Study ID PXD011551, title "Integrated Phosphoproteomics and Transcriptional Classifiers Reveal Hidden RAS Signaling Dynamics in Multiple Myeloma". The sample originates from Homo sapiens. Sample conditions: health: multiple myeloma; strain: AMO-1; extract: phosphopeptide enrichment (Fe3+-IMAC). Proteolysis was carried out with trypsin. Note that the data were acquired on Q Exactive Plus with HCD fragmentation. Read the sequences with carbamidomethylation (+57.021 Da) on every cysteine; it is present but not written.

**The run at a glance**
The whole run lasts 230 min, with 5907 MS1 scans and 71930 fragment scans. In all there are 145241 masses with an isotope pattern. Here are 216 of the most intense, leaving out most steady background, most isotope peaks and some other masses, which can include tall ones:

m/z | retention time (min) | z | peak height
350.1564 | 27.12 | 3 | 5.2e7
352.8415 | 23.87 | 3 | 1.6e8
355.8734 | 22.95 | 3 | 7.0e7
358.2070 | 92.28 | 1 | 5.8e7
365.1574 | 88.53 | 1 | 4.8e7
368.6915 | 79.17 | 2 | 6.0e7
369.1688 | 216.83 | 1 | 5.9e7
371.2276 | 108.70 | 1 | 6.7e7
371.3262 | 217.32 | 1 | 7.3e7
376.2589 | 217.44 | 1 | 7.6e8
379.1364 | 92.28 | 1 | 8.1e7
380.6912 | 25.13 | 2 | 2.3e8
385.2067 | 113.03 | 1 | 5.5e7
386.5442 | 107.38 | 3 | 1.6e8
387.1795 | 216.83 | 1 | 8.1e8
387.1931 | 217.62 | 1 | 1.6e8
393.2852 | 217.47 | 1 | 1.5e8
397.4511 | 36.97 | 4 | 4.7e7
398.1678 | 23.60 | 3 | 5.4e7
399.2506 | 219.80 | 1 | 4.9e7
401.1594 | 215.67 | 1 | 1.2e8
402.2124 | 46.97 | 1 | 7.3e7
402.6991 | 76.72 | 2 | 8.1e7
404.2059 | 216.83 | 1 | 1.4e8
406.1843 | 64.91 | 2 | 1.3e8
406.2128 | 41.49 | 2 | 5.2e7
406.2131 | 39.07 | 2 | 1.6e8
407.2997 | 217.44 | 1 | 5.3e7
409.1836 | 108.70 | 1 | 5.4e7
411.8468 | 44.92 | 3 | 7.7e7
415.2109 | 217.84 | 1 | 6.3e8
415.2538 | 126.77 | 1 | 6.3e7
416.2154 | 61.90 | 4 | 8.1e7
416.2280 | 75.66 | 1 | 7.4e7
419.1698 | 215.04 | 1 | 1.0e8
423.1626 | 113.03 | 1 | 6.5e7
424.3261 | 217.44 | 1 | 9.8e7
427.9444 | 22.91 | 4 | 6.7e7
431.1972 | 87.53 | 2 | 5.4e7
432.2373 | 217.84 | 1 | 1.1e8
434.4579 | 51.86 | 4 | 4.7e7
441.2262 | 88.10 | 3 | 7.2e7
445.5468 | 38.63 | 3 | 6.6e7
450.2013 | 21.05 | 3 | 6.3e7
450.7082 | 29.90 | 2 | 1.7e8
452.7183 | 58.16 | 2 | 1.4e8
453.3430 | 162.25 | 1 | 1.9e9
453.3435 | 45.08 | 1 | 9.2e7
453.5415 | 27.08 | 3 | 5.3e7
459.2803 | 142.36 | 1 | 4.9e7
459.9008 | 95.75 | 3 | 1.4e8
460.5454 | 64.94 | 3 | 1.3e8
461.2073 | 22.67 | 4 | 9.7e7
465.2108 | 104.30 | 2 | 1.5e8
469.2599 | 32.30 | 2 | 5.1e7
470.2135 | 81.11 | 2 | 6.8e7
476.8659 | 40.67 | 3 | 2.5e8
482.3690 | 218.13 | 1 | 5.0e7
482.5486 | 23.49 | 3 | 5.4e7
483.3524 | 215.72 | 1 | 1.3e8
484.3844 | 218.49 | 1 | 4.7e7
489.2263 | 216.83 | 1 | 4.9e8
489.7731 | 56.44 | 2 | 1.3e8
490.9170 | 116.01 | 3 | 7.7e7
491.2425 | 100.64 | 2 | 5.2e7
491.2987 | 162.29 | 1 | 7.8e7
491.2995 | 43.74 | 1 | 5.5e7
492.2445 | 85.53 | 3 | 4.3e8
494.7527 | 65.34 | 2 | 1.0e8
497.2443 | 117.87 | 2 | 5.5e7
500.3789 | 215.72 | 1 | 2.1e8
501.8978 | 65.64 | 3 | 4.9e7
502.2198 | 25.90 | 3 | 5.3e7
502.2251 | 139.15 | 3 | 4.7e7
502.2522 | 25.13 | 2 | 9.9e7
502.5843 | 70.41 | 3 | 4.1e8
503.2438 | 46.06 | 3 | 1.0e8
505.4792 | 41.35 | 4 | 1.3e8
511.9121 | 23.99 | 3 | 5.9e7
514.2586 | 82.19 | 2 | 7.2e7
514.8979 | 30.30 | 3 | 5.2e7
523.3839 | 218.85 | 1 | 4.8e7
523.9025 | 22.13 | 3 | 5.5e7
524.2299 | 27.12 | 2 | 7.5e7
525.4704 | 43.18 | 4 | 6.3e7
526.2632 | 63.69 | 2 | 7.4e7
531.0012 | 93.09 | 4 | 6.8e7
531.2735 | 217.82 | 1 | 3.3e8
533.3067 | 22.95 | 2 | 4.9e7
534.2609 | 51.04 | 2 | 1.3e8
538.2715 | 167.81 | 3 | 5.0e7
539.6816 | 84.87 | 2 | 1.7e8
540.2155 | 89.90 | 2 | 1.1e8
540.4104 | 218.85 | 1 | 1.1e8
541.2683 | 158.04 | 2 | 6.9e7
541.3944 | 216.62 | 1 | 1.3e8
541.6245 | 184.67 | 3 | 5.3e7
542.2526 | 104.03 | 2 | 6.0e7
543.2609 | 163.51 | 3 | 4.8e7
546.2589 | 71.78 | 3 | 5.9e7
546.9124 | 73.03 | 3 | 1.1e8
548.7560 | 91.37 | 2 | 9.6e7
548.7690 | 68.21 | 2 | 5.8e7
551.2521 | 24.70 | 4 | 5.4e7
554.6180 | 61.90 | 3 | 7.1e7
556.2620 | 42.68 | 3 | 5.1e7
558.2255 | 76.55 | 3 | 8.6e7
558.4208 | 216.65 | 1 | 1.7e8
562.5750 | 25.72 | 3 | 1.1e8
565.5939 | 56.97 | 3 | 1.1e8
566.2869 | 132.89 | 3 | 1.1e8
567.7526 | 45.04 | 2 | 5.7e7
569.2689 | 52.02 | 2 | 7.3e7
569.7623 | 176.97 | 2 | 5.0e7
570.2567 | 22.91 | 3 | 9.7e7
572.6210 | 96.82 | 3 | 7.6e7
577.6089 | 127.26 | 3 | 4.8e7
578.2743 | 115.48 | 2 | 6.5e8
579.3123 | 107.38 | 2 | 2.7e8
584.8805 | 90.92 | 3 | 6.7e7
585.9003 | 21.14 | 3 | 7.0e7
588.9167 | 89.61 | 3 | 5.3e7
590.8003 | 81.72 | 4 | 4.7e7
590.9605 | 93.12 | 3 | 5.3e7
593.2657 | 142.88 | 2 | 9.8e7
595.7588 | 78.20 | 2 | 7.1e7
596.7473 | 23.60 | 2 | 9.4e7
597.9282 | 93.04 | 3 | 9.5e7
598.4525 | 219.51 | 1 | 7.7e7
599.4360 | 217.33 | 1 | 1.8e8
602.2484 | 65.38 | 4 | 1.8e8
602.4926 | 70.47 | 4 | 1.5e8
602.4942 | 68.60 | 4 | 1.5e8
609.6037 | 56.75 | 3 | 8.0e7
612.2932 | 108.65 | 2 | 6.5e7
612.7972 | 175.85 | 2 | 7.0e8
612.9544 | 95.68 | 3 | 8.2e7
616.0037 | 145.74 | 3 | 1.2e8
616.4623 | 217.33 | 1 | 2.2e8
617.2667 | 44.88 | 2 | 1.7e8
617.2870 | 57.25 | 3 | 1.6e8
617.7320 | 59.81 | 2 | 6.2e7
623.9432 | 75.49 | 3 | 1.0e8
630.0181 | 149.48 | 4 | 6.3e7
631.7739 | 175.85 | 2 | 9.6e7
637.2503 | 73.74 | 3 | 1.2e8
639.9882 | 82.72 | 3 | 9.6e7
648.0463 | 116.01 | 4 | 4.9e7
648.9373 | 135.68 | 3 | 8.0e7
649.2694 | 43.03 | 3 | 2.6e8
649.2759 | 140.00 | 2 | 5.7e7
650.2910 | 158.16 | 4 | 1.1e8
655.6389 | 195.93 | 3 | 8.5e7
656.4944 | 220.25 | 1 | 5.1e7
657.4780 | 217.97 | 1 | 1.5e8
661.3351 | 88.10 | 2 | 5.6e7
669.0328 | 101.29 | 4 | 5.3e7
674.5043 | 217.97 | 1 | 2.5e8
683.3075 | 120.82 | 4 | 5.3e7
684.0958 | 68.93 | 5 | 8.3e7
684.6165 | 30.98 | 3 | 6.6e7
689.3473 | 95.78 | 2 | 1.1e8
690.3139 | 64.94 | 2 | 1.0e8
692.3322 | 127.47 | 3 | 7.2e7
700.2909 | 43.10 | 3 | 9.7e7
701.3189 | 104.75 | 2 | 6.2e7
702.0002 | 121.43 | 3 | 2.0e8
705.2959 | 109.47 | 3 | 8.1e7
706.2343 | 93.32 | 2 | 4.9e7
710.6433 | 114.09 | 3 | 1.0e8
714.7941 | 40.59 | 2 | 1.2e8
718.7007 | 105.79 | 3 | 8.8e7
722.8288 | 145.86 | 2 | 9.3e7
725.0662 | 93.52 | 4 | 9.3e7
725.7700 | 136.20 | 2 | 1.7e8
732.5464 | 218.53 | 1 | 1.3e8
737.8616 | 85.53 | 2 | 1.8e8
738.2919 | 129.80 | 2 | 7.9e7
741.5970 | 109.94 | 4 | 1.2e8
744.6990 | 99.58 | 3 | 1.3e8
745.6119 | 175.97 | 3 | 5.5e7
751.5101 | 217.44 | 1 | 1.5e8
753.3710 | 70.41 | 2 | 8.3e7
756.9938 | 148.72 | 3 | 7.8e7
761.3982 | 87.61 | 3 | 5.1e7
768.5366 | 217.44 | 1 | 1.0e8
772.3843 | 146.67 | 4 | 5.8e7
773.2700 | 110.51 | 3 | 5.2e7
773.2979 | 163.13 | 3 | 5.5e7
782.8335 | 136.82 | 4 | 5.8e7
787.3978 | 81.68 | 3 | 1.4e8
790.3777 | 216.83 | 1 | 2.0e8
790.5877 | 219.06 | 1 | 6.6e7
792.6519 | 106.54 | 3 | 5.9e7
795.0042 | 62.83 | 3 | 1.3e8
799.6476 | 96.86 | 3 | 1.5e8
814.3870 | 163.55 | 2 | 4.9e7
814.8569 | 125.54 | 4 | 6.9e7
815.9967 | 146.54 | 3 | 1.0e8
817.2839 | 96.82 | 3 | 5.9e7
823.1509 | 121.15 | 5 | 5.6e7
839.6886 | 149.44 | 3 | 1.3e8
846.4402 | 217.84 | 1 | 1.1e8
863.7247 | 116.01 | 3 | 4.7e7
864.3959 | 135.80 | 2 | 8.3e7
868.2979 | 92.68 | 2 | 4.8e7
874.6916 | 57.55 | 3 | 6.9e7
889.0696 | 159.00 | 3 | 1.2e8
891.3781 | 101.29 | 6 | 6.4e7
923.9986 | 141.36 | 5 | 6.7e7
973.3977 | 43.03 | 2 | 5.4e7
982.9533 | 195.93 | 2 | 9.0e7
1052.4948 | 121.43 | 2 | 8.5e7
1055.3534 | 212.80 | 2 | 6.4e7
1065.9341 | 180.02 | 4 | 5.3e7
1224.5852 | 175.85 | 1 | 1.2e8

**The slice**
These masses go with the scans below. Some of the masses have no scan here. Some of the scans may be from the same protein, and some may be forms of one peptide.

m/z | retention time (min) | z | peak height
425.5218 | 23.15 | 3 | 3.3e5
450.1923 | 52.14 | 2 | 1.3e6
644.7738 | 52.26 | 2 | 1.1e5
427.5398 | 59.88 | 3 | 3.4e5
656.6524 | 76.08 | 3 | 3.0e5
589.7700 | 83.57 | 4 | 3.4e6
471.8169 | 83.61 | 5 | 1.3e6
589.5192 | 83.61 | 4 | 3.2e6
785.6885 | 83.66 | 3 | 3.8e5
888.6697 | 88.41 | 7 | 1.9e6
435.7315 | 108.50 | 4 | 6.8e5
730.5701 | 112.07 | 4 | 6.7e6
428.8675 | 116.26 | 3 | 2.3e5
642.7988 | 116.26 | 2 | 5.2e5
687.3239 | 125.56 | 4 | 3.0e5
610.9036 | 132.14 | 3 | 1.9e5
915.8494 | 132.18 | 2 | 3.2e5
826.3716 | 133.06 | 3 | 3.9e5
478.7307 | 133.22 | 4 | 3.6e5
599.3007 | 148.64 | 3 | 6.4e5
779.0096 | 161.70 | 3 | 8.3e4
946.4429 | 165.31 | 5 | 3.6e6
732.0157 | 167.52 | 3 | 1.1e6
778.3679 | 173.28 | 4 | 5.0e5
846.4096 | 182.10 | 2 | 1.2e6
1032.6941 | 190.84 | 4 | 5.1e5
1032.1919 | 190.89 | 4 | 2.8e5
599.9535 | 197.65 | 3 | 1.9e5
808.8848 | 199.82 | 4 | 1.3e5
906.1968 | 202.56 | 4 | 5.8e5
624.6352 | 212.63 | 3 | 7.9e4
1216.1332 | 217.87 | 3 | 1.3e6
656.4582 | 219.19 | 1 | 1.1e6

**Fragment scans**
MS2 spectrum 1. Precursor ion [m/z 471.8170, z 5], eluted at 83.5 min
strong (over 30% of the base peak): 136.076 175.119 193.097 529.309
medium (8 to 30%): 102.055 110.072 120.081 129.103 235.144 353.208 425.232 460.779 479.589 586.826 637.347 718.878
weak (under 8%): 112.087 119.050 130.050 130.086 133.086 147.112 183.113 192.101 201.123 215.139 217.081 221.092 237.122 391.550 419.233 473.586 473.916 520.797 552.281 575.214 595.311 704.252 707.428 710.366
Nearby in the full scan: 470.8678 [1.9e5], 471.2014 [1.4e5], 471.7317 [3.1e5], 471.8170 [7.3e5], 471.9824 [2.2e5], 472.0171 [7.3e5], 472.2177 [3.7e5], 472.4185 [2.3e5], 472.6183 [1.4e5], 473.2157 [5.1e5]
Proposed peptide: GYTS[Phospho]DSEVYTDHGRPGKIHR - 35% / GYTSDS[Phospho]EVYTDHGRPGKIHR - 30% / GYT[Phospho]SDSEVYTDHGRPGKIHR - 15%
The fragments leave the site open.
Protein: Golgi-specific brefeldin A-resistance guanine nucleotide exchange factor 1 (GBF1, Q92538)
Interpreted peaks for the leading candidate: 175.119 -> y1; 707.428 -> y6; 460.779 -> y8^2; 529.309 -> y9^2; 353.208 -> y9^3; 586.826 -> y10^2; 391.550 -> y10^3; 637.347 -> y11^2; 425.232 -> y11^3; 718.878 -> y12^2; 479.589 -> y12^3; 221.092 -> b2; 520.797 -> y9-NH3^2; 710.366 -> y12-NH3^2; 193.097 -> a2; 217.081 -> int. SE; 102.055 -> immonium E; 110.072 -> immonium H; 112.087 -> immonium R-NH3; 136.076 -> immonium Y

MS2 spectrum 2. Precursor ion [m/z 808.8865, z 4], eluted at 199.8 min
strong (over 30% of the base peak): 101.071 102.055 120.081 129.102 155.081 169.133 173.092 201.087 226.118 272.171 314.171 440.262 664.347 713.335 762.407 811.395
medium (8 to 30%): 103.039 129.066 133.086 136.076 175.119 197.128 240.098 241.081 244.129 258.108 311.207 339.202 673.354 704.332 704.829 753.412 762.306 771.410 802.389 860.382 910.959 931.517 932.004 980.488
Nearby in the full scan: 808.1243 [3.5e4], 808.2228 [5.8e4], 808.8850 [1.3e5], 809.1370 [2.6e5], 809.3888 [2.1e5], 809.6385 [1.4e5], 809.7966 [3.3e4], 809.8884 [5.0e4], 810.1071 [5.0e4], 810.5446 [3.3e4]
Proposed peptide: AELFESLQEQPGALPVPGPSRS[Phospho]APSS[Phospho]PAPR - 30% / AELFESLQEQPGALPVPGPSRSAPS[Phospho]S[Phospho]PAPR - 20% / AELFESLQEQPGALPVPGPS[Phospho]RSAPSS[Phospho]PAPR - 15% / AELFESLQEQPGALPVPGPS[Phospho]RS[Phospho]APSSPAPR - 10%
The fragments leave the site open.
Protein: DENN domain-containing protein 4B (DENND4B, O75064), if the peptide is right
Interpreted peaks for the leading candidate: 175.119 -> y1; 272.171 -> y2; 440.262 -> y4; 860.382 -> y16^2; 201.087 -> b2; 314.171 -> b3; 713.335 -> y14-H3PO4^2; 811.395 -> y16-H3PO4^2; 980.488 -> y20-H3PO4^2; 173.092 -> a2; 226.118 -> int. PGA; 339.202 -> int. PGAL; 101.071 -> immonium Q; 102.055 -> immonium E; 120.081 -> immonium F

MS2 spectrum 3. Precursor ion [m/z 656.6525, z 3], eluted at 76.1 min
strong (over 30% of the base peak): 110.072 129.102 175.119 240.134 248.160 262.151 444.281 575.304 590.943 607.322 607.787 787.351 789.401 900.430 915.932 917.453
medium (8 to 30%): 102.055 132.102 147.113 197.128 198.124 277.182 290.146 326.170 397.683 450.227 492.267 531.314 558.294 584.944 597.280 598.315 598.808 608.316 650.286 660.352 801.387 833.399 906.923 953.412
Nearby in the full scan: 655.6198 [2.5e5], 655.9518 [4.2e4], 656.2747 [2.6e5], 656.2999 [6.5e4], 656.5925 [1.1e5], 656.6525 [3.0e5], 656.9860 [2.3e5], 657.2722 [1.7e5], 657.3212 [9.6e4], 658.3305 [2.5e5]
Proposed peptide: RKGS[Phospho]AVDASVQEESPVTK - 75% / RKGSAVDAS[Phospho]VQEESPVTK - 10%
The fragments leave the site open.
Protein: Pericentrin (PCNT, O95613)
Interpreted peaks for the leading candidate: 147.113 -> y1; 248.160 -> y2; 444.281 -> y4; 531.314 -> y5; 660.352 -> y6; 789.401 -> y7; 917.453 -> y8; 397.683 -> b7^2; 129.102 -> y1-H2O; 900.430 -> y8-NH3; 450.227 -> y8-H2O^2; 102.055 -> immonium E

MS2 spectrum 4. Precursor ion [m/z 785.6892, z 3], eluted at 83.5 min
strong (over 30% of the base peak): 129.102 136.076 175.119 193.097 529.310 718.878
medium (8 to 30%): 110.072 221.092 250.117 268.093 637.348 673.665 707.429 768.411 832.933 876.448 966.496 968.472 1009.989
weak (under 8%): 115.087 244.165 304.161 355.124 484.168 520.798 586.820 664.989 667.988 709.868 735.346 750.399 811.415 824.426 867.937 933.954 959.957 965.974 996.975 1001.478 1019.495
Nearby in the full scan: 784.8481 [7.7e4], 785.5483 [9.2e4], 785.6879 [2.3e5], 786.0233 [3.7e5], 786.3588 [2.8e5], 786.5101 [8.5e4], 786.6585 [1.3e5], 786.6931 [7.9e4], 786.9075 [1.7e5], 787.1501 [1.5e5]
Proposed peptide: GYTS[Phospho]DSEVYTDHGRPGKIHR - 90% / GYT[Phospho]SDSEVYTDHGRPGKIHR - 5%
The fragments leave the site open.
Protein: Golgi-specific brefeldin A-resistance guanine nucleotide exchange factor 1 (GBF1, Q92538)
Interpreted peaks for the leading candidate: 175.119 -> y1; 707.429 -> y6; 529.310 -> y9^2; 586.820 -> y10^2; 637.348 -> y11^2; 718.878 -> y12^2; 768.411 -> y13^2; 832.933 -> y14^2; 876.448 -> y15^2; 933.954 -> y16^2; 221.092 -> b2; 520.798 -> y9-NH3^2; 709.868 -> y12-H2O^2; 824.426 -> y14-NH3^2; 867.937 -> y15-NH3^2; 968.472 -> y17-H3PO4^2; 193.097 -> a2; 110.072 -> immonium H; 136.076 -> immonium Y

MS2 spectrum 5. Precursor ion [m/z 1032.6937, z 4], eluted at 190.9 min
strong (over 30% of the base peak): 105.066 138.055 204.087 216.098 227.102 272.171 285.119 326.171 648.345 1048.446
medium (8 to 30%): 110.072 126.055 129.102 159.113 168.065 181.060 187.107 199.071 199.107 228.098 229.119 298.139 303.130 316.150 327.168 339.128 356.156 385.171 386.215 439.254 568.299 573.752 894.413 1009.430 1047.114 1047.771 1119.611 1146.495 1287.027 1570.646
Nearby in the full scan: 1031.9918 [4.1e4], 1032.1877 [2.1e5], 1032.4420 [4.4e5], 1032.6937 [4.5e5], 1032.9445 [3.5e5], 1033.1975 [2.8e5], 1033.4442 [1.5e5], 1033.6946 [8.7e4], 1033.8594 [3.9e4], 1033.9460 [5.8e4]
Proposed peptide: SQSASVESIPEVLEECTS[Phospho]PADHSDSASVHDMDYVNPR isolated at M+2 - 40% / SQSASVES[Phospho]IPEVLEECTSPADHSDSASVHDMDYVNPR isolated at M+2 - 15% / SQSASVESIPEVLEECTSPADHSDS[Phospho]ASVHDMDYVNPR isolated at M+2 - 10% / SQSASVESIPEVLEECTSPADHS[Phospho]DSASVHDMDYVNPR isolated at M+2 - 5%
The fragments leave the site open.
Protein: Golgi-specific brefeldin A-resistance guanine nucleotide exchange factor 1 (GBF1, Q92538), if the peptide is right
Interpreted peaks for the leading candidate: 272.171 -> y2; 386.215 -> y3; 648.345 -> y5; 894.413 -> y7; 1009.430 -> y8; 1146.495 -> y9; 573.752 -> y9^2; 1570.646 -> y27^2; 216.098 -> b2; 303.130 -> b3; 1048.446 -> y19-NH3^2; 199.071 -> b2-NH3; 285.119 -> b3-H2O; 356.156 -> b4-H2O; 159.113 -> int. SV-CO; 187.107 -> int. SV; 199.107 -> int. PE-CO; 227.102 -> int. PE; 229.119 -> int. VE; 298.139 -> int. SVE-H2O; 316.150 -> int. SVE; 326.171 -> int. PEV; 439.254 -> int. IPEV; 568.299 -> int. PEVLE; 110.072 -> immonium H

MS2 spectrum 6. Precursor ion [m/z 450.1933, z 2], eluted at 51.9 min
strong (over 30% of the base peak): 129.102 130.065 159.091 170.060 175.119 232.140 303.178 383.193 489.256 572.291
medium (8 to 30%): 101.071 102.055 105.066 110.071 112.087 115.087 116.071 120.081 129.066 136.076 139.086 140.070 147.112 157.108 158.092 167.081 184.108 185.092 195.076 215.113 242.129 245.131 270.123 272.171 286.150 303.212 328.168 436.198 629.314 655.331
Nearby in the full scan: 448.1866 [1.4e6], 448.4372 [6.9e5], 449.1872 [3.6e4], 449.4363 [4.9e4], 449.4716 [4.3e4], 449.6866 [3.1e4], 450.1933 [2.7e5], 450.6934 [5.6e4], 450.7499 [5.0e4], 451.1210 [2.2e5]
Proposed peptide: QTT[Phospho]WAGR - 60% / QT[Phospho]TWAGR - 40%
The fragments leave the site open.
Protein: DENN domain-containing protein 4B (DENND4B, O75064)
Interpreted peaks for the leading candidate: 175.119 -> y1; 232.140 -> y2; 303.178 -> y3; 489.256 -> y4; 245.131 -> y4^2; 157.108 -> y1-H2O; 158.092 -> y1-NH3; 215.113 -> y2-NH3; 286.150 -> y3-NH3; 572.291 -> y5-H3PO4; 101.071 -> a1; 129.066 -> int. AG; 112.087 -> immonium R-NH3; 159.091 -> immonium W

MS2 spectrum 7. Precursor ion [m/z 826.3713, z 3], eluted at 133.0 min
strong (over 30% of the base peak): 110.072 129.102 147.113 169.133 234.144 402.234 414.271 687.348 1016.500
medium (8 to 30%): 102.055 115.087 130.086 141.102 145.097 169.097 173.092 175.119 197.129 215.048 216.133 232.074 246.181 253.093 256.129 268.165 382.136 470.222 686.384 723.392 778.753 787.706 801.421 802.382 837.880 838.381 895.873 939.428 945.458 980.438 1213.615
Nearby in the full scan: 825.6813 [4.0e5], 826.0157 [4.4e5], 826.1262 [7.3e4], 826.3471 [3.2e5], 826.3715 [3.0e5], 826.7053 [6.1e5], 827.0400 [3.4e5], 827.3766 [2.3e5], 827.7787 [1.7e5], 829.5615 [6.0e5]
Proposed peptide: TATS[Phospho]PKETVEEGVEHDPGMPASK - 65% / TAT[Phospho]SPKETVEEGVEHDPGMPASK - 15% / TATSPKET[Phospho]VEEGVEHDPGMPASK - 5%
The fragments leave the site open.
Protein: Histone-lysine N-methyltransferase, H3 lysine-36 specific (NSD1, Q96L73)
Interpreted peaks for the leading candidate: 147.113 -> y1; 234.144 -> y2; 402.234 -> y4; 687.348 -> y7; 802.382 -> y8; 939.428 -> y9; 470.222 -> y9^2; 173.092 -> b2; 895.873 -> b16^2; 129.102 -> y1-H2O; 130.086 -> y1-NH3; 216.133 -> y2-H2O; 256.129 -> b3-H2O; 145.097 -> a2; 141.102 -> int. PA-CO; 169.097 -> int. PA; 253.093 -> int. HD; 382.136 -> int. EHD; 102.055 -> immonium E; 110.072 -> immonium H

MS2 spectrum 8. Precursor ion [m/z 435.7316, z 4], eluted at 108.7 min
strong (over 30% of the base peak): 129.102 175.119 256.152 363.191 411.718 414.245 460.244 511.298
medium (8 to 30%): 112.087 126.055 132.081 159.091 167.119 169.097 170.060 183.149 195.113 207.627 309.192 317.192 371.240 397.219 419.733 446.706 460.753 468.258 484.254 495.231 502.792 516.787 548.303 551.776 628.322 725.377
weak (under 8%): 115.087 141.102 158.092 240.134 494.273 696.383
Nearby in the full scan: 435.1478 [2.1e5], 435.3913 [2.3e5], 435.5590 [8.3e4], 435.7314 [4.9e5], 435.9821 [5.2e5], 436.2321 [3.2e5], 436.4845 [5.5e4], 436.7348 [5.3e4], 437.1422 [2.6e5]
Proposed peptide: MRKET[Phospho]PPPLVPPAAR - 99%
Protein: Methylosome protein WDR77 (WDR77, Q9BQA1)
Interpreted peaks: 175.119 -> y1; 317.192 -> y3; 414.245 -> y4; 207.627 -> y4^2; 511.298 -> y5; 256.152 -> y5^2; 158.092 -> y1-NH3; 397.219 -> y4-NH3; 494.273 -> y5-NH3; 628.322 -> b5-H3PO4; 725.377 -> b6-H3PO4; 363.191 -> b6-H3PO4^2; 411.718 -> b7-H3PO4^2; 460.244 -> b8-H3PO4^2; 516.787 -> b9-H3PO4^2; 141.102 -> int. PA-CO; 167.119 -> int. PP-CO; 169.097 -> int. PA; 195.113 -> int. PP; 240.134 -> int. PAA; 112.087 -> immonium R-NH3

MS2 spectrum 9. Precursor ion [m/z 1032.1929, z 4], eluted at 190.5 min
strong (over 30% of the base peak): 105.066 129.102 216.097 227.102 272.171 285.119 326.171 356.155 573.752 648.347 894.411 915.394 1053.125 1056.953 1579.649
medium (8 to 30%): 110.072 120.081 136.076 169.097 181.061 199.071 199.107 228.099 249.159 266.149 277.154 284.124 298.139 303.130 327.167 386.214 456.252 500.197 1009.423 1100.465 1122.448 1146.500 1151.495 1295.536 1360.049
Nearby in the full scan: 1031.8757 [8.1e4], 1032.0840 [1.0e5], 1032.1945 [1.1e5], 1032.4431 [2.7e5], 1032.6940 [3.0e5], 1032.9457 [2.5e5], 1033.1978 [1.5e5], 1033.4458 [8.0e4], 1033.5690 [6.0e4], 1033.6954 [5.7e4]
Proposed peptide: SQSASVES[Phospho]IPEVLEECTSPADHSDSASVHDMDYVNPR - 75% / SQSAS[Phospho]VESIPEVLEECTSPADHSDSASVHDMDYVNPR - 10%
The fragments leave the site open.
Protein: Golgi-specific brefeldin A-resistance guanine nucleotide exchange factor 1 (GBF1, Q92538)
Interpreted peaks for the leading candidate: 272.171 -> y2; 386.214 -> y3; 648.347 -> y5; 894.411 -> y7; 1146.500 -> y9; 573.752 -> y9^2; 915.394 -> y16^2; 1056.953 -> y19^2; 1100.465 -> y20^2; 1295.536 -> y23^2; 1360.049 -> y24^2; 1053.125 -> y28^3; 216.097 -> b2; 303.130 -> b3; 199.071 -> b2-NH3; 285.119 -> b3-H2O; 356.155 -> b4-H2O; 169.097 -> int. PA; 199.107 -> int. PE-CO; 227.102 -> int. PE; 284.124 -> int. PAD; 326.171 -> int. PEV; 110.072 -> immonium H; 136.076 -> immonium Y

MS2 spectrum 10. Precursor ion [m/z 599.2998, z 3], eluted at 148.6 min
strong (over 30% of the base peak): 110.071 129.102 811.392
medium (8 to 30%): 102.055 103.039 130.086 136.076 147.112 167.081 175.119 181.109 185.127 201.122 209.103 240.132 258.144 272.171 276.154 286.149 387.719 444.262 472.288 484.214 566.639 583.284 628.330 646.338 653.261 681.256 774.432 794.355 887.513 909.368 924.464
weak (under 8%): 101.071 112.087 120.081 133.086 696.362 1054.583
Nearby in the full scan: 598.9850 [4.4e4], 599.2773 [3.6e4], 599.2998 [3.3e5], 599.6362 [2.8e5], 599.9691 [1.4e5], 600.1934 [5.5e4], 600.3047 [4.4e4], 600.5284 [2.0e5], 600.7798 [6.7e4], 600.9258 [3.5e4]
Proposed peptide: RES[Phospho]EVLDLKEQLEK - 99%
Protein: Pericentrin (PCNT, O95613)
Interpreted peaks: 147.112 -> y1; 276.154 -> y2; 646.338 -> y5; 774.432 -> y6; 387.719 -> y6^2; 887.513 -> y7; 444.262 -> y7^2; 286.149 -> b2; 681.256 -> b5; 909.368 -> b7; 129.102 -> y1-H2O; 130.086 -> y1-NH3; 258.144 -> y2-H2O; 628.330 -> y5-H2O; 484.214 -> b4-H3PO4; 583.284 -> b5-H3PO4; 696.362 -> b6-H3PO4; 811.392 -> b7-H3PO4; 653.261 -> a5; 566.639 -> precursor-H3PO4^3; 101.071 -> immonium Q; 102.055 -> immonium E; 112.087 -> immonium R-NH3

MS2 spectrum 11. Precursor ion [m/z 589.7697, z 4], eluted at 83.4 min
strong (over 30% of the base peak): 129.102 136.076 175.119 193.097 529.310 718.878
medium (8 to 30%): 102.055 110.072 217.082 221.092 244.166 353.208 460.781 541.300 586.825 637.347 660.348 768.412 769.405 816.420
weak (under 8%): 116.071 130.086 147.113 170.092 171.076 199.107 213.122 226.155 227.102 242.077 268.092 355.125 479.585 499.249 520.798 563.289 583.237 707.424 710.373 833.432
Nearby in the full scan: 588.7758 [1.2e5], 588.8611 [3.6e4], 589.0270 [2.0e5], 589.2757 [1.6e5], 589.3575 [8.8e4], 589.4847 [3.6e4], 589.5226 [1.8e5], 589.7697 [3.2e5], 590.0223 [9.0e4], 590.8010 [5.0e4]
Proposed peptide: GYTS[Phospho]DSEVYTDHGRPGKIHR isolated at M+1 - 40% / GYTSDS[Phospho]EVYTDHGRPGKIHR isolated at M+1 - 20% / GYT[Phospho]SDSEVYTDHGRPGKIHR isolated at M+1 - 20% / GY[Phospho]TSDSEVYTDHGRPGKIHR isolated at M+1 - 5%
The fragments leave the site open.
Protein: Golgi-specific brefeldin A-resistance guanine nucleotide exchange factor 1 (GBF1, Q92538)
Interpreted peaks for the leading candidate: 175.119 -> y1; 707.424 -> y6; 460.781 -> y8^2; 529.310 -> y9^2; 353.208 -> y9^3; 586.825 -> y10^2; 637.347 -> y11^2; 718.878 -> y12^2; 479.585 -> y12^3; 768.412 -> y13^2; 221.092 -> b2; 520.798 -> y9-NH3^2; 193.097 -> a2; 217.082 -> int. SE; 102.055 -> immonium E; 110.072 -> immonium H; 136.076 -> immonium Y

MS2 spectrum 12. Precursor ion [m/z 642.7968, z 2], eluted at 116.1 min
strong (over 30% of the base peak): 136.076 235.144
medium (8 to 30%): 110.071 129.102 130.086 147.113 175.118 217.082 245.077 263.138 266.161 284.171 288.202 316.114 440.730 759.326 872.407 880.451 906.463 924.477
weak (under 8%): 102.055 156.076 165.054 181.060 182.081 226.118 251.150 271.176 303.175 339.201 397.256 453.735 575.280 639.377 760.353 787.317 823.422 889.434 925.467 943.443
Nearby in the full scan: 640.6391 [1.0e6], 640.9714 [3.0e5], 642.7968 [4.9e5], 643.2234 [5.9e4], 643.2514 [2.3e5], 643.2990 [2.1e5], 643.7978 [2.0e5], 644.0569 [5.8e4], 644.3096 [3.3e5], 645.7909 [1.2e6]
Proposed peptide: YVTS[Phospho]DELLHK - 90% / YVT[Phospho]SDELLHK - 10%
The fragments leave the site open.
Protein: Prickle-like protein 2 (PRICKLE2, Q7Z3G6)
Interpreted peaks for the leading candidate: 147.113 -> y1; 284.171 -> y2; 397.256 -> y3; 639.377 -> y5; 263.138 -> b2; 129.102 -> y1-H2O; 130.086 -> y1-NH3; 266.161 -> y2-H2O; 924.477 -> y8-H3PO4; 235.144 -> a2; 217.082 -> int. DE-CO; 245.077 -> int. DE; 251.150 -> int. LH; 102.055 -> immonium E; 110.071 -> immonium H; 136.076 -> immonium Y

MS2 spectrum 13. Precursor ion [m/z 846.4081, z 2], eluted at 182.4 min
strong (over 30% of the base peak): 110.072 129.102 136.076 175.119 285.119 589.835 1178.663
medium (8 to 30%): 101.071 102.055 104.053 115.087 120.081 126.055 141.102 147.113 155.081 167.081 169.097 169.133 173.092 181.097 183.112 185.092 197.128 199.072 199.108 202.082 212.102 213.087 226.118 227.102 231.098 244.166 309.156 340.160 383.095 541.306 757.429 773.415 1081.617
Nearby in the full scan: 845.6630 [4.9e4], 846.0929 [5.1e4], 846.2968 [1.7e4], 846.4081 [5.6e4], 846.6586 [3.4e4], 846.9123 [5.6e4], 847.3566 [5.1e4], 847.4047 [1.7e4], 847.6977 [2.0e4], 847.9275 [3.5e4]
Proposed peptide: SNT[Phospho]MPPNLGNAGLLGR - 55% / S[Phospho]NTMPPNLGNAGLLGR - 15%
The fragments leave the site open.
Protein: SH3KBP1-binding protein 1 (SHKBP1, Q8TBC3), if the peptide is right
Interpreted peaks for the leading candidate: 175.119 -> y1; 757.429 -> y8; 1081.617 -> y11; 541.306 -> y11^2; 1178.663 -> y12; 589.835 -> y12^2; 202.082 -> b2; 383.095 -> b3; 285.119 -> b3-H3PO4; 309.156 -> int. PPN; 104.053 -> immonium M

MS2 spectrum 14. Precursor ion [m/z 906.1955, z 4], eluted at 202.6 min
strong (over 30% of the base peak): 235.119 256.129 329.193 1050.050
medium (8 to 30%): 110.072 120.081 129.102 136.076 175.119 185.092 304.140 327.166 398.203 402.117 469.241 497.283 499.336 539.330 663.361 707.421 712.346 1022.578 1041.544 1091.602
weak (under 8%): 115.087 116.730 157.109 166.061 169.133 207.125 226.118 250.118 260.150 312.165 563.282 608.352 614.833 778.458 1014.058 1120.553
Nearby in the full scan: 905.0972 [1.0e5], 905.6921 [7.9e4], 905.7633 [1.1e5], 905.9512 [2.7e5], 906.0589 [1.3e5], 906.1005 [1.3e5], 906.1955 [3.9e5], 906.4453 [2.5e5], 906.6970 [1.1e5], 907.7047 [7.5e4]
Proposed peptide: RKPDIMLPLFARPGMYPDPHS[Phospho]PFAVS[Phospho]PIPGR isolated at M+2 - 90%
Protein: ETS translocation variant 3 (ETV3, P41162)
Interpreted peaks: 175.119 -> y1; 329.193 -> y3; 539.330 -> y5; 1120.553 -> y10; 497.283 -> b4; 1050.050 -> b18^2; 157.109 -> y1-H2O; 312.165 -> y3-NH3; 608.352 -> y6-H3PO4; 707.421 -> y7-H3PO4; 778.458 -> y8-H3PO4; 1022.578 -> y10-H3PO4; 712.346 -> y13-H3PO4^2; 1041.544 -> b18-NH3^2; 207.125 -> int. PH-CO; 235.119 -> int. PH; 402.117 -> int. PHS[Phospho]; 110.072 -> immonium H; 120.081 -> immonium F; 136.076 -> immonium Y

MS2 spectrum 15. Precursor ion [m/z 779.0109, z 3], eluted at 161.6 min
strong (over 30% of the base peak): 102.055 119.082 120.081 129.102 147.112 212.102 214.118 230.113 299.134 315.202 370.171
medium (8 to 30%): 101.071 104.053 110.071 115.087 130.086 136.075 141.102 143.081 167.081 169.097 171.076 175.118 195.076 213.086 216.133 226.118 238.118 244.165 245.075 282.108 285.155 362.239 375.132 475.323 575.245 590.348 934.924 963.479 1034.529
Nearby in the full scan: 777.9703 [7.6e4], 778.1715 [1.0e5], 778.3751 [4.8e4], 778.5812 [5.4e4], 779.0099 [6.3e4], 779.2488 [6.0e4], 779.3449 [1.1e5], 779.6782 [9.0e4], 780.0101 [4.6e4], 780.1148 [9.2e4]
Proposed peptide: TQS[Phospho]APNFTDMQANCVDISKK - 70% / TQSAPNFT[Phospho]DMQANCVDISKK - 20%
The fragments leave the site open.
Protein: Oxysterol-binding protein-related protein 6 (OSBPL6, Q9BZF3)
Interpreted peaks for the leading candidate: 147.112 -> y1; 362.239 -> y3; 475.323 -> y4; 590.348 -> y5; 1034.529 -> y9; 230.113 -> b2; 129.102 -> y1-H2O; 130.086 -> y1-NH3; 212.102 -> b2-H2O; 213.086 -> b2-NH3; 299.134 -> b3-H3PO4; 370.171 -> b4-H3PO4; 375.132 -> int. DMQ; 575.245 -> int. PNFTD; 101.071 -> immonium Q; 104.053 -> immonium M; 120.081 -> immonium F

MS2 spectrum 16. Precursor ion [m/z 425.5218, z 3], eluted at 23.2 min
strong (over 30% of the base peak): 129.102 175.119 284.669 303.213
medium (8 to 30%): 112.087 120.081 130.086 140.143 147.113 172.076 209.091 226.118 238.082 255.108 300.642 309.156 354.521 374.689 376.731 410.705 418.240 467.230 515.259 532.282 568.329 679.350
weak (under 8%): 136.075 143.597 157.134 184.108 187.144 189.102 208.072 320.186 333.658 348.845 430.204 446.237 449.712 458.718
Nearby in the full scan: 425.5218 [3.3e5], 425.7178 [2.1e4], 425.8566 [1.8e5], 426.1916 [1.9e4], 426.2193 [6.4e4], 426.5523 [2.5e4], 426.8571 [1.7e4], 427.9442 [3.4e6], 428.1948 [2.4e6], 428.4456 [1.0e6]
Proposed peptide: DKGQS[Phospho]FNDKR - 99%
Protein: Isoform 2 of Disks large homolog 1 (DLG1, Q12959-2)
Interpreted peaks: 175.119 -> y1; 303.213 -> y2; 418.240 -> y3; 532.282 -> y4; 679.350 -> y5; 143.597 -> y2-NH3^2; 515.259 -> y4-NH3; 374.689 -> y6-H3PO4^2; 467.230 -> y8-H3PO4^2; 226.118 -> b2-H2O; 112.087 -> immonium R-NH3; 120.081 -> immonium F

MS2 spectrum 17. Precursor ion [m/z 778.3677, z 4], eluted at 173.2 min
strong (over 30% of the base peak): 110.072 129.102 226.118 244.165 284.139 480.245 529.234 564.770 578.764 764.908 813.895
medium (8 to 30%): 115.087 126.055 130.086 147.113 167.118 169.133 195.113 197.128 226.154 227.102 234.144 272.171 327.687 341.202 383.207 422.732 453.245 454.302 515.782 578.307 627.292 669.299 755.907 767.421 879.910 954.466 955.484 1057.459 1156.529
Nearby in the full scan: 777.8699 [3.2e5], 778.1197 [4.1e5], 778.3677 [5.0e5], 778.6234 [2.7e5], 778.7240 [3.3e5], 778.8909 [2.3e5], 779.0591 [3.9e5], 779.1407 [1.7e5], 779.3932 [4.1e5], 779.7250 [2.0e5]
Proposed peptide: none found

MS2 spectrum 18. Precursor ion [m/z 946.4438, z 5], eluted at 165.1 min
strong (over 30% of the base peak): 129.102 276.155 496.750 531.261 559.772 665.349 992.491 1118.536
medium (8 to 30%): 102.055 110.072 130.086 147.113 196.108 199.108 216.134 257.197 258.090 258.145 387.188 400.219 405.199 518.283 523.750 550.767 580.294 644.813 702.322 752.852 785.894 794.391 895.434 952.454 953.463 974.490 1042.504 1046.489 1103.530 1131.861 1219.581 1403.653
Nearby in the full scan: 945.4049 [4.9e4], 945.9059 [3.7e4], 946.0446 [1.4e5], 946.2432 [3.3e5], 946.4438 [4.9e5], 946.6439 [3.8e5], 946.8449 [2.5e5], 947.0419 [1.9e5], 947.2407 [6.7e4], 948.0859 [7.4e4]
Proposed peptide: unidentified

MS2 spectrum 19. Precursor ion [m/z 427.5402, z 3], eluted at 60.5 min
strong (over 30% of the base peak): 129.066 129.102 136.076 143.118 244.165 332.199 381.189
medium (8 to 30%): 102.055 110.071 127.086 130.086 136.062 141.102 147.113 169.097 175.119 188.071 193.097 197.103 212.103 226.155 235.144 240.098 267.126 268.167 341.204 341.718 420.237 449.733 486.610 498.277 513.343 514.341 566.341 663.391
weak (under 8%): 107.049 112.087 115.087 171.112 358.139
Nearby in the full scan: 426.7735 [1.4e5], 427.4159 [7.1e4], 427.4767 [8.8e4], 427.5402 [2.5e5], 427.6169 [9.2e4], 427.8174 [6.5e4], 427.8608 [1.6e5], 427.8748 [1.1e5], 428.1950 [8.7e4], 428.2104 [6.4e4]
Proposed peptide: KPFCDIM[Oxidation]EPK - 80%
Protein: Peroxisome proliferator-activated receptor alpha (PPARA, Q07869), if the peptide is right
Interpreted peaks: 147.113 -> y1; 244.165 -> y2; 226.155 -> b2; 381.189 -> b6^2; 129.102 -> y1-H2O; 130.086 -> y1-NH3; 102.055 -> immonium E

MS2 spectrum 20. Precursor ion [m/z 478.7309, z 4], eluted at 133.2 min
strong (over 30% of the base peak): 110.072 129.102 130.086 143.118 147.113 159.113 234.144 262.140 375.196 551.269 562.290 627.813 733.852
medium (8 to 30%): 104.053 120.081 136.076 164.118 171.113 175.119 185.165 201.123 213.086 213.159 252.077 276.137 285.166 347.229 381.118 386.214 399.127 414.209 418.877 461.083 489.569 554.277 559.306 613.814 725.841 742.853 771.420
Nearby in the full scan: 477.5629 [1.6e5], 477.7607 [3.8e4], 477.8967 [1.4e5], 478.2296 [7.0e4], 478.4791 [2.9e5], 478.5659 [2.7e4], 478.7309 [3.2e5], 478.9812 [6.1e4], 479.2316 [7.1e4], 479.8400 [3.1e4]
Proposed peptide: RQEHLS[Phospho]RFSMPDLSK isolated at M+1 - 60% / RQEHLSRFS[Phospho]MPDLSK isolated at M+1 - 35%
The fragments leave the site open.
Protein: Prickle-like protein 2 (PRICKLE2, Q7Z3G6)
Interpreted peaks for the leading candidate: 147.113 -> y1; 234.144 -> y2; 347.229 -> y3; 559.306 -> y5; 285.166 -> b2; 414.209 -> b3; 551.269 -> b4; 276.137 -> b4^2; 129.102 -> y1-H2O; 130.086 -> y1-NH3; 562.290 -> b9-H3PO4^2; 627.813 -> b10-H3PO4^2; 733.852 -> b12-H3PO4^2; 386.214 -> a3; 201.123 -> int. LS; 213.086 -> int. PD; 104.053 -> immonium M; 110.072 -> immonium H; 120.081 -> immonium F

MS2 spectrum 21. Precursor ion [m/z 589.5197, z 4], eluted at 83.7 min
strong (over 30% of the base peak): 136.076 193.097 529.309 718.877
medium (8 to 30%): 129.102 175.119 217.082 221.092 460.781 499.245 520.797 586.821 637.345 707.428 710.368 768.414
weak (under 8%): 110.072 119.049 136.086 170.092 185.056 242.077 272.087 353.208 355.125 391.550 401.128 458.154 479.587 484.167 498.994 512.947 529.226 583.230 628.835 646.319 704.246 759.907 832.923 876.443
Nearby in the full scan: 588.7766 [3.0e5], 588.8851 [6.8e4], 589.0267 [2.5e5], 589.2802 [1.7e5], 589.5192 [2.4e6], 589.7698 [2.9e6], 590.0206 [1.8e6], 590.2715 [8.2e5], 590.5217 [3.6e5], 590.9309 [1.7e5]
Same neutral mass as scan 4, at another charge and at about the same time. The peaks in common include scan 4's y6, y9^2, y10^2, y11^2, y12^2, y13^2, y14^2 and y15^2.
Proposed peptide: GYTS[Phospho]DSEVYTDHGRPGKIHR - 55% / GYT[Phospho]SDSEVYTDHGRPGKIHR - 35% / GY[Phospho]TSDSEVYTDHGRPGKIHR - 5%
The fragments leave the site open.
Protein: Golgi-specific brefeldin A-resistance guanine nucleotide exchange factor 1 (GBF1, Q92538)
Interpreted peaks for the leading candidate: 175.119 -> y1; 707.428 -> y6; 460.781 -> y8^2; 529.309 -> y9^2; 353.208 -> y9^3; 586.821 -> y10^2; 391.550 -> y10^3; 637.345 -> y11^2; 718.877 -> y12^2; 479.587 -> y12^3; 768.414 -> y13^2; 832.923 -> y14^2; 876.443 -> y15^2; 221.092 -> b2; 520.797 -> y9-NH3^2; 628.835 -> y11-NH3^2; 710.368 -> y12-NH3^2; 193.097 -> a2; 217.082 -> int. SE; 110.072 -> immonium H; 136.076 -> immonium Y

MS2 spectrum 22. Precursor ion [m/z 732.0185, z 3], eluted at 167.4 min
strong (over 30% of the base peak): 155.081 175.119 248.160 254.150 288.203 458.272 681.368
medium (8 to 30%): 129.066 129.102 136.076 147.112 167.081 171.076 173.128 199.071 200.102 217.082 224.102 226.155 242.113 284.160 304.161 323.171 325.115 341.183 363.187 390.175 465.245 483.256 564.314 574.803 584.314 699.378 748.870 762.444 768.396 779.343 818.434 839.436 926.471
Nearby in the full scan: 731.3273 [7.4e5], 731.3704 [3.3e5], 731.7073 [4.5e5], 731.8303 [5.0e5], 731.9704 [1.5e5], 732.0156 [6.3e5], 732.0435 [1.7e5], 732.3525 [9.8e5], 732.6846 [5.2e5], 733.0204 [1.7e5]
Proposed peptide: GAASTLVPGVSETSASPGS[Phospho]PSVR - 90%
Protein: Helicase SRCAP (SRCAP, Q6ZRS2)
Interpreted peaks: 175.119 -> y1; 458.272 -> y4; 779.343 -> y7; 390.175 -> y7^2; 129.066 -> b2; 200.102 -> b3; 584.314 -> y6-H3PO4; 681.368 -> y7-H3PO4; 341.183 -> y7-H3PO4^2; 768.396 -> y8-H3PO4; 839.436 -> y9-H3PO4; 926.471 -> y10-H3PO4; 748.870 -> y16-H3PO4^2; 483.256 -> b6-H2O; 155.081 -> int. PG; 199.071 -> int. SE-H2O; 217.082 -> int. SE; 224.102 -> int. SPG-H2O; 242.113 -> int. SPG; 254.150 -> int. VPG; 284.160 -> int. PSV

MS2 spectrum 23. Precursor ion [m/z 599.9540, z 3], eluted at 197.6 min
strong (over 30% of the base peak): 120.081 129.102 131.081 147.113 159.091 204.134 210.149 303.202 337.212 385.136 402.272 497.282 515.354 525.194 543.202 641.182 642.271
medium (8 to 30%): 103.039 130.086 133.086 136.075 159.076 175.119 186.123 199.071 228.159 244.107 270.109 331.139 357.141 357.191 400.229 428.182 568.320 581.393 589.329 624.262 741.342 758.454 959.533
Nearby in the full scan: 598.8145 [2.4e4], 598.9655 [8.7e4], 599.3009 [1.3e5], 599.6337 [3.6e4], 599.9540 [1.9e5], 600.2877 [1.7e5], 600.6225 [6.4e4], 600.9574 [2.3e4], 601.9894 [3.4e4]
Proposed peptide: SAT[Phospho]DADVVNSGWLVVGK - 75% / S[Phospho]ATDADVVNSGWLVVGK - 20%
The fragments leave the site open.
Protein: Golgi-specific brefeldin A-resistance guanine nucleotide exchange factor 1 (GBF1, Q92538)
Interpreted peaks for the leading candidate: 147.113 -> y1; 204.134 -> y2; 303.202 -> y3; 402.272 -> y4; 515.354 -> y5; 758.454 -> y7; 959.533 -> y9; 159.076 -> b2; 641.182 -> b6; 129.102 -> y1-H2O; 130.086 -> y1-NH3; 186.123 -> y2-H2O; 357.141 -> b4-H3PO4; 543.202 -> b6-H3PO4; 642.271 -> b7-H3PO4; 741.342 -> b8-H3PO4; 131.081 -> a2; 244.107 -> int. GW; 331.139 -> int. SGW; 357.191 -> int. GWL; 159.091 -> immonium W

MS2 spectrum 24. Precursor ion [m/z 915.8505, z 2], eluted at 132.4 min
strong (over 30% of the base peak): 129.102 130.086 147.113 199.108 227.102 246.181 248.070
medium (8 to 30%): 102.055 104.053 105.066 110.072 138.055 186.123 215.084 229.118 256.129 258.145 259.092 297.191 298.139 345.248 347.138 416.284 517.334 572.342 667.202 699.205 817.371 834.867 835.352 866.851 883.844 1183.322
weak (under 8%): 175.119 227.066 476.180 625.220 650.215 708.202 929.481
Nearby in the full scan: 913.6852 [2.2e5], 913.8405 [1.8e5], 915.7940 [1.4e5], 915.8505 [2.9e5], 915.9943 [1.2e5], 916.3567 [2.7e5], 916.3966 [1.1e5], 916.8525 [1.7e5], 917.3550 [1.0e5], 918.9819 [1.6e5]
Proposed peptide: [Acetyl]-SDQDHS[Phospho]M[Oxidation]DEMTAVVK - 85% / [Acetyl]-SDQDHS[Phospho]MDEM[Oxidation]TAVVK - 10%
The fragments leave the site open.
Protein: Transcription factor Sp1 (SP1, P08047)
Interpreted peaks for the leading candidate: 147.113 -> y1; 246.181 -> y2; 345.248 -> y3; 416.284 -> y4; 517.334 -> y5; 625.220 -> b5; 1183.322 -> b9; 708.202 -> b11^2; 129.102 -> y1-H2O; 130.086 -> y1-NH3; 227.066 -> b2-H2O; 699.205 -> b11-H2O^2; 102.055 -> a1; 866.851 -> precursor-H3PO4^2; 883.844 -> precursor-CH4SO^2; 104.053 -> immonium M; 110.072 -> immonium H

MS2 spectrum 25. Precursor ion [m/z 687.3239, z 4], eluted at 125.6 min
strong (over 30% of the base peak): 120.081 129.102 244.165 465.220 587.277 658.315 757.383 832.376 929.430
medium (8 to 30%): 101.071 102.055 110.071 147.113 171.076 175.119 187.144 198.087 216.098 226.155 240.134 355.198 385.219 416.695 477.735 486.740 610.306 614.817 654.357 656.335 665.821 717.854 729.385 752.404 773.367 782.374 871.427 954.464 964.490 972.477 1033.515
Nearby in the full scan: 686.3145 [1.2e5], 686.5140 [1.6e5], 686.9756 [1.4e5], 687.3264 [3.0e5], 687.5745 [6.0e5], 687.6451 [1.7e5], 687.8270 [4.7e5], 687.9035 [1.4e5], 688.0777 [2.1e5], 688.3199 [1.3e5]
Proposed peptide: RLDSDAVNTIESQSVS[Phospho]PDHNKEPK - 90% / RLDSDAVNTIESQS[Phospho]VSPDHNKEPK - 10%
The fragments leave the site open.
Protein: tRNA dimethylallyltransferase (TRIT1, Q9H3H1)
Interpreted peaks for the leading candidate: 147.113 -> y1; 244.165 -> y2; 752.404 -> y6; 964.490 -> y8; 385.219 -> b3; 587.277 -> b5; 658.315 -> b6; 757.383 -> b7; 871.427 -> b8; 972.477 -> b9; 486.740 -> b9^2; 129.102 -> y1-H2O; 226.155 -> y2-H2O; 355.198 -> y3-H2O; 610.306 -> y11-H3PO4^2; 717.854 -> y13-H3PO4^2; 782.374 -> y14-H3PO4^2; 929.430 -> y16-H2O^2; 954.464 -> b9-H2O; 477.735 -> b9-H2O^2; 729.385 -> a7; 198.087 -> int. NT-H2O; 216.098 -> int. NT; 101.071 -> immonium Q; 102.055 -> immonium E; 110.071 -> immonium H

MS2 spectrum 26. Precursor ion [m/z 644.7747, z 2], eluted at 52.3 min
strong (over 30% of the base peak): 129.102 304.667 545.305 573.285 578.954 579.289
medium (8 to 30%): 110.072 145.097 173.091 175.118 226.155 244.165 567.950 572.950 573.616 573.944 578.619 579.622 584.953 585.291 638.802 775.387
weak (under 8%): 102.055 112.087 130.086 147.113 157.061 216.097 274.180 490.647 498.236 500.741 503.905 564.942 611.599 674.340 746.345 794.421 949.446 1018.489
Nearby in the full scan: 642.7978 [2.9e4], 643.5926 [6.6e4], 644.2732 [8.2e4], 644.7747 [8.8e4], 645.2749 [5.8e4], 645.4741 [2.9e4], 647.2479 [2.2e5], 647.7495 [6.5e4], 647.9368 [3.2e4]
Proposed peptide: TAS[Phospho]SSTEPSVSR - 80% / TASS[Phospho]STEPSVSR - 10% / TASSS[Phospho]TEPSVSR - 10%
The fragments leave the site open.
Protein: Oxysterol-binding protein-related protein 6 (OSBPL6, Q9BZF3)
Interpreted peaks for the leading candidate: 175.118 -> y1; 545.305 -> y5; 674.340 -> y6; 775.387 -> y7; 949.446 -> y9; 173.091 -> b2; 1018.489 -> y10-H3PO4; 145.097 -> a2; 102.055 -> immonium E; 112.087 -> immonium R-NH3

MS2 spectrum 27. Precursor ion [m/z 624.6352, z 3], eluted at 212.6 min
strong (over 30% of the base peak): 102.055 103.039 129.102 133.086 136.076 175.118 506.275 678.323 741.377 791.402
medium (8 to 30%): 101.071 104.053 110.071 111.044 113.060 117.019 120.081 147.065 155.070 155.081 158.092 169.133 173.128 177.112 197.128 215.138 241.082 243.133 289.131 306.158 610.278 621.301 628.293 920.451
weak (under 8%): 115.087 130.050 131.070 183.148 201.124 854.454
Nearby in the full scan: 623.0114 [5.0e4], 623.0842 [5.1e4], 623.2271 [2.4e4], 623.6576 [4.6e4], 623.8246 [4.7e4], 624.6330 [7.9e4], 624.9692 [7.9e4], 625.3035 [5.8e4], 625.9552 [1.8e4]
Proposed peptide: AALS[Phospho]SSELLELGDSLMR - 40% / AALSS[Phospho]SELLELGDSLMR - 30% / AALSSS[Phospho]ELLELGDSLMR - 25%
The fragments leave the site open.
Protein: Ankyrin repeat and IBR domain-containing protein 1 (ANKIB1, Q9P2G1)
Interpreted peaks for the leading candidate: 175.118 -> y1; 306.158 -> y2; 506.275 -> y4; 621.301 -> y5; 678.323 -> y6; 791.402 -> y7; 920.451 -> y8; 158.092 -> y1-NH3; 289.131 -> y2-NH3; 628.293 -> b7-H3PO4; 741.377 -> b8-H3PO4; 854.454 -> b9-H3PO4; 115.087 -> a2; 173.128 -> int. SL-CO; 201.124 -> int. SL; 215.138 -> int. EL-CO; 243.133 -> int. EL; 102.055 -> immonium E; 104.053 -> immonium M

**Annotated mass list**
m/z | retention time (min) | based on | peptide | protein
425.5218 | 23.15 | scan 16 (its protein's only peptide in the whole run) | DKGQS[Phospho]FNDKR | DLG1 (rests on one peptide)
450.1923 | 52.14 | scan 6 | QTT[Phospho]WAGR (site uncertain) | DENND4B
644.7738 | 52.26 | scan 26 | TAS[Phospho]SSTEPSVSR (site uncertain) | OSBPL6
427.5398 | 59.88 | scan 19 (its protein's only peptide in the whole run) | KPFCDIM[Oxidation]EPK (uncertain) | PPARA, if the peptide is right (rests on one peptide)
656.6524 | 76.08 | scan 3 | RKGS[Phospho]AVDASVQEESPVTK (site uncertain) | PCNT
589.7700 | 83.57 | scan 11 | GYTS[Phospho]DSEVYTDHGRPGKIHR isolated at M+1 (site uncertain) | GBF1
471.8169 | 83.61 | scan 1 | GYTS[Phospho]DSEVYTDHGRPGKIHR (site uncertain) | GBF1
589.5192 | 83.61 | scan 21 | GYTS[Phospho]DSEVYTDHGRPGKIHR (site uncertain) | GBF1
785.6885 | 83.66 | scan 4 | GYTS[Phospho]DSEVYTDHGRPGKIHR (site uncertain) | GBF1
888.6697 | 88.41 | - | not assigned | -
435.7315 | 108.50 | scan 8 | MRKET[Phospho]PPPLVPPAAR | WDR77
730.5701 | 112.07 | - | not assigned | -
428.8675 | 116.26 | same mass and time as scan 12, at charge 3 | YVTS[Phospho]DELLHK (site uncertain) | PRICKLE2
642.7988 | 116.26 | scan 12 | YVTS[Phospho]DELLHK (site uncertain) | PRICKLE2
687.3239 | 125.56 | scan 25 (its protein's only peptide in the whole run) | RLDSDAVNTIESQSVS[Phospho]PDHNKEPK (site uncertain) | TRIT1 (rests on one peptide)
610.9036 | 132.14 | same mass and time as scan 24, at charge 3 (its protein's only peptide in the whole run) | [Acetyl]-SDQDHS[Phospho]M[Oxidation]DEMTAVVK (site uncertain) | SP1 (rests on one peptide)
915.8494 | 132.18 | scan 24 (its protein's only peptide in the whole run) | [Acetyl]-SDQDHS[Phospho]M[Oxidation]DEMTAVVK (site uncertain) | SP1 (rests on one peptide)
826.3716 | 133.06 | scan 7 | TATS[Phospho]PKETVEEGVEHDPGMPASK (site uncertain) | NSD1
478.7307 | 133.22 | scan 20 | RQEHLS[Phospho]RFSMPDLSK isolated at M+1 (site uncertain) | PRICKLE2
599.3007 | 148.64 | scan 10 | RES[Phospho]EVLDLKEQLEK | PCNT
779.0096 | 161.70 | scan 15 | TQS[Phospho]APNFTDMQANCVDISKK (site uncertain) | OSBPL6
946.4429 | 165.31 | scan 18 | not assigned | -
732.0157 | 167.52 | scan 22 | GAASTLVPGVSETSASPGS[Phospho]PSVR | SRCAP
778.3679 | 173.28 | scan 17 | not assigned | -
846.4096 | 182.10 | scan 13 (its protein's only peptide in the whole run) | SNT[Phospho]MPPNLGNAGLLGR (uncertain) | SHKBP1, if the peptide is right (rests on one peptide)
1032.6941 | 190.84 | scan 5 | SQSASVESIPEVLEECTS[Phospho]PADHSDSASVHDMDYVNPR isolated at M+2 (only a guess) | GBF1, if the peptide is right
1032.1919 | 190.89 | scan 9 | SQSASVES[Phospho]IPEVLEECTSPADHSDSASVHDMDYVNPR (site uncertain) | GBF1
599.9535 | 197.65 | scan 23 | SAT[Phospho]DADVVNSGWLVVGK (site uncertain) | GBF1
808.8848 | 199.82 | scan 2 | AELFESLQEQPGALPVPGPSRS[Phospho]APSS[Phospho]PAPR (only a guess) | DENND4B, if the peptide is right
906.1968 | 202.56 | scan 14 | RKPDIMLPLFARPGMYPDPHS[Phospho]PFAVS[Phospho]PIPGR isolated at M+2 | ETV3
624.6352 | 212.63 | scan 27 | AALS[Phospho]SSELLELGDSLMR (site uncertain) | ANKIB1
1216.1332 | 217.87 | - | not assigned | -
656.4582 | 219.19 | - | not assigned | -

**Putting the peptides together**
- Scans 1, 4, 9, 11, 21 and 23: 3 peptides of Golgi-specific brefeldin A-resistance guanine nucleotide exchange factor 1 (GBF1, Q92538). These scans cover residues 346-382 and 1316-1352 of its 1860 residues. Scan 5 may belong here too.
- Scans 3 and 10: 2 peptides of Pericentrin (PCNT, O95613). These scans cover residues 41-58 and 1651-1664 of its 3336 residues.
- Scans 12 and 20: 2 peptides of Prickle-like protein 2 (PRICKLE2, Q7Z3G6). These scans cover residues 563-577 and 803-812 of its 844 residues.
- Scans 15 and 26: 2 peptides of Oxysterol-binding protein-related protein 6 (OSBPL6, Q9BZF3). These scans cover residues 42-53 and 288-307 of its 934 residues.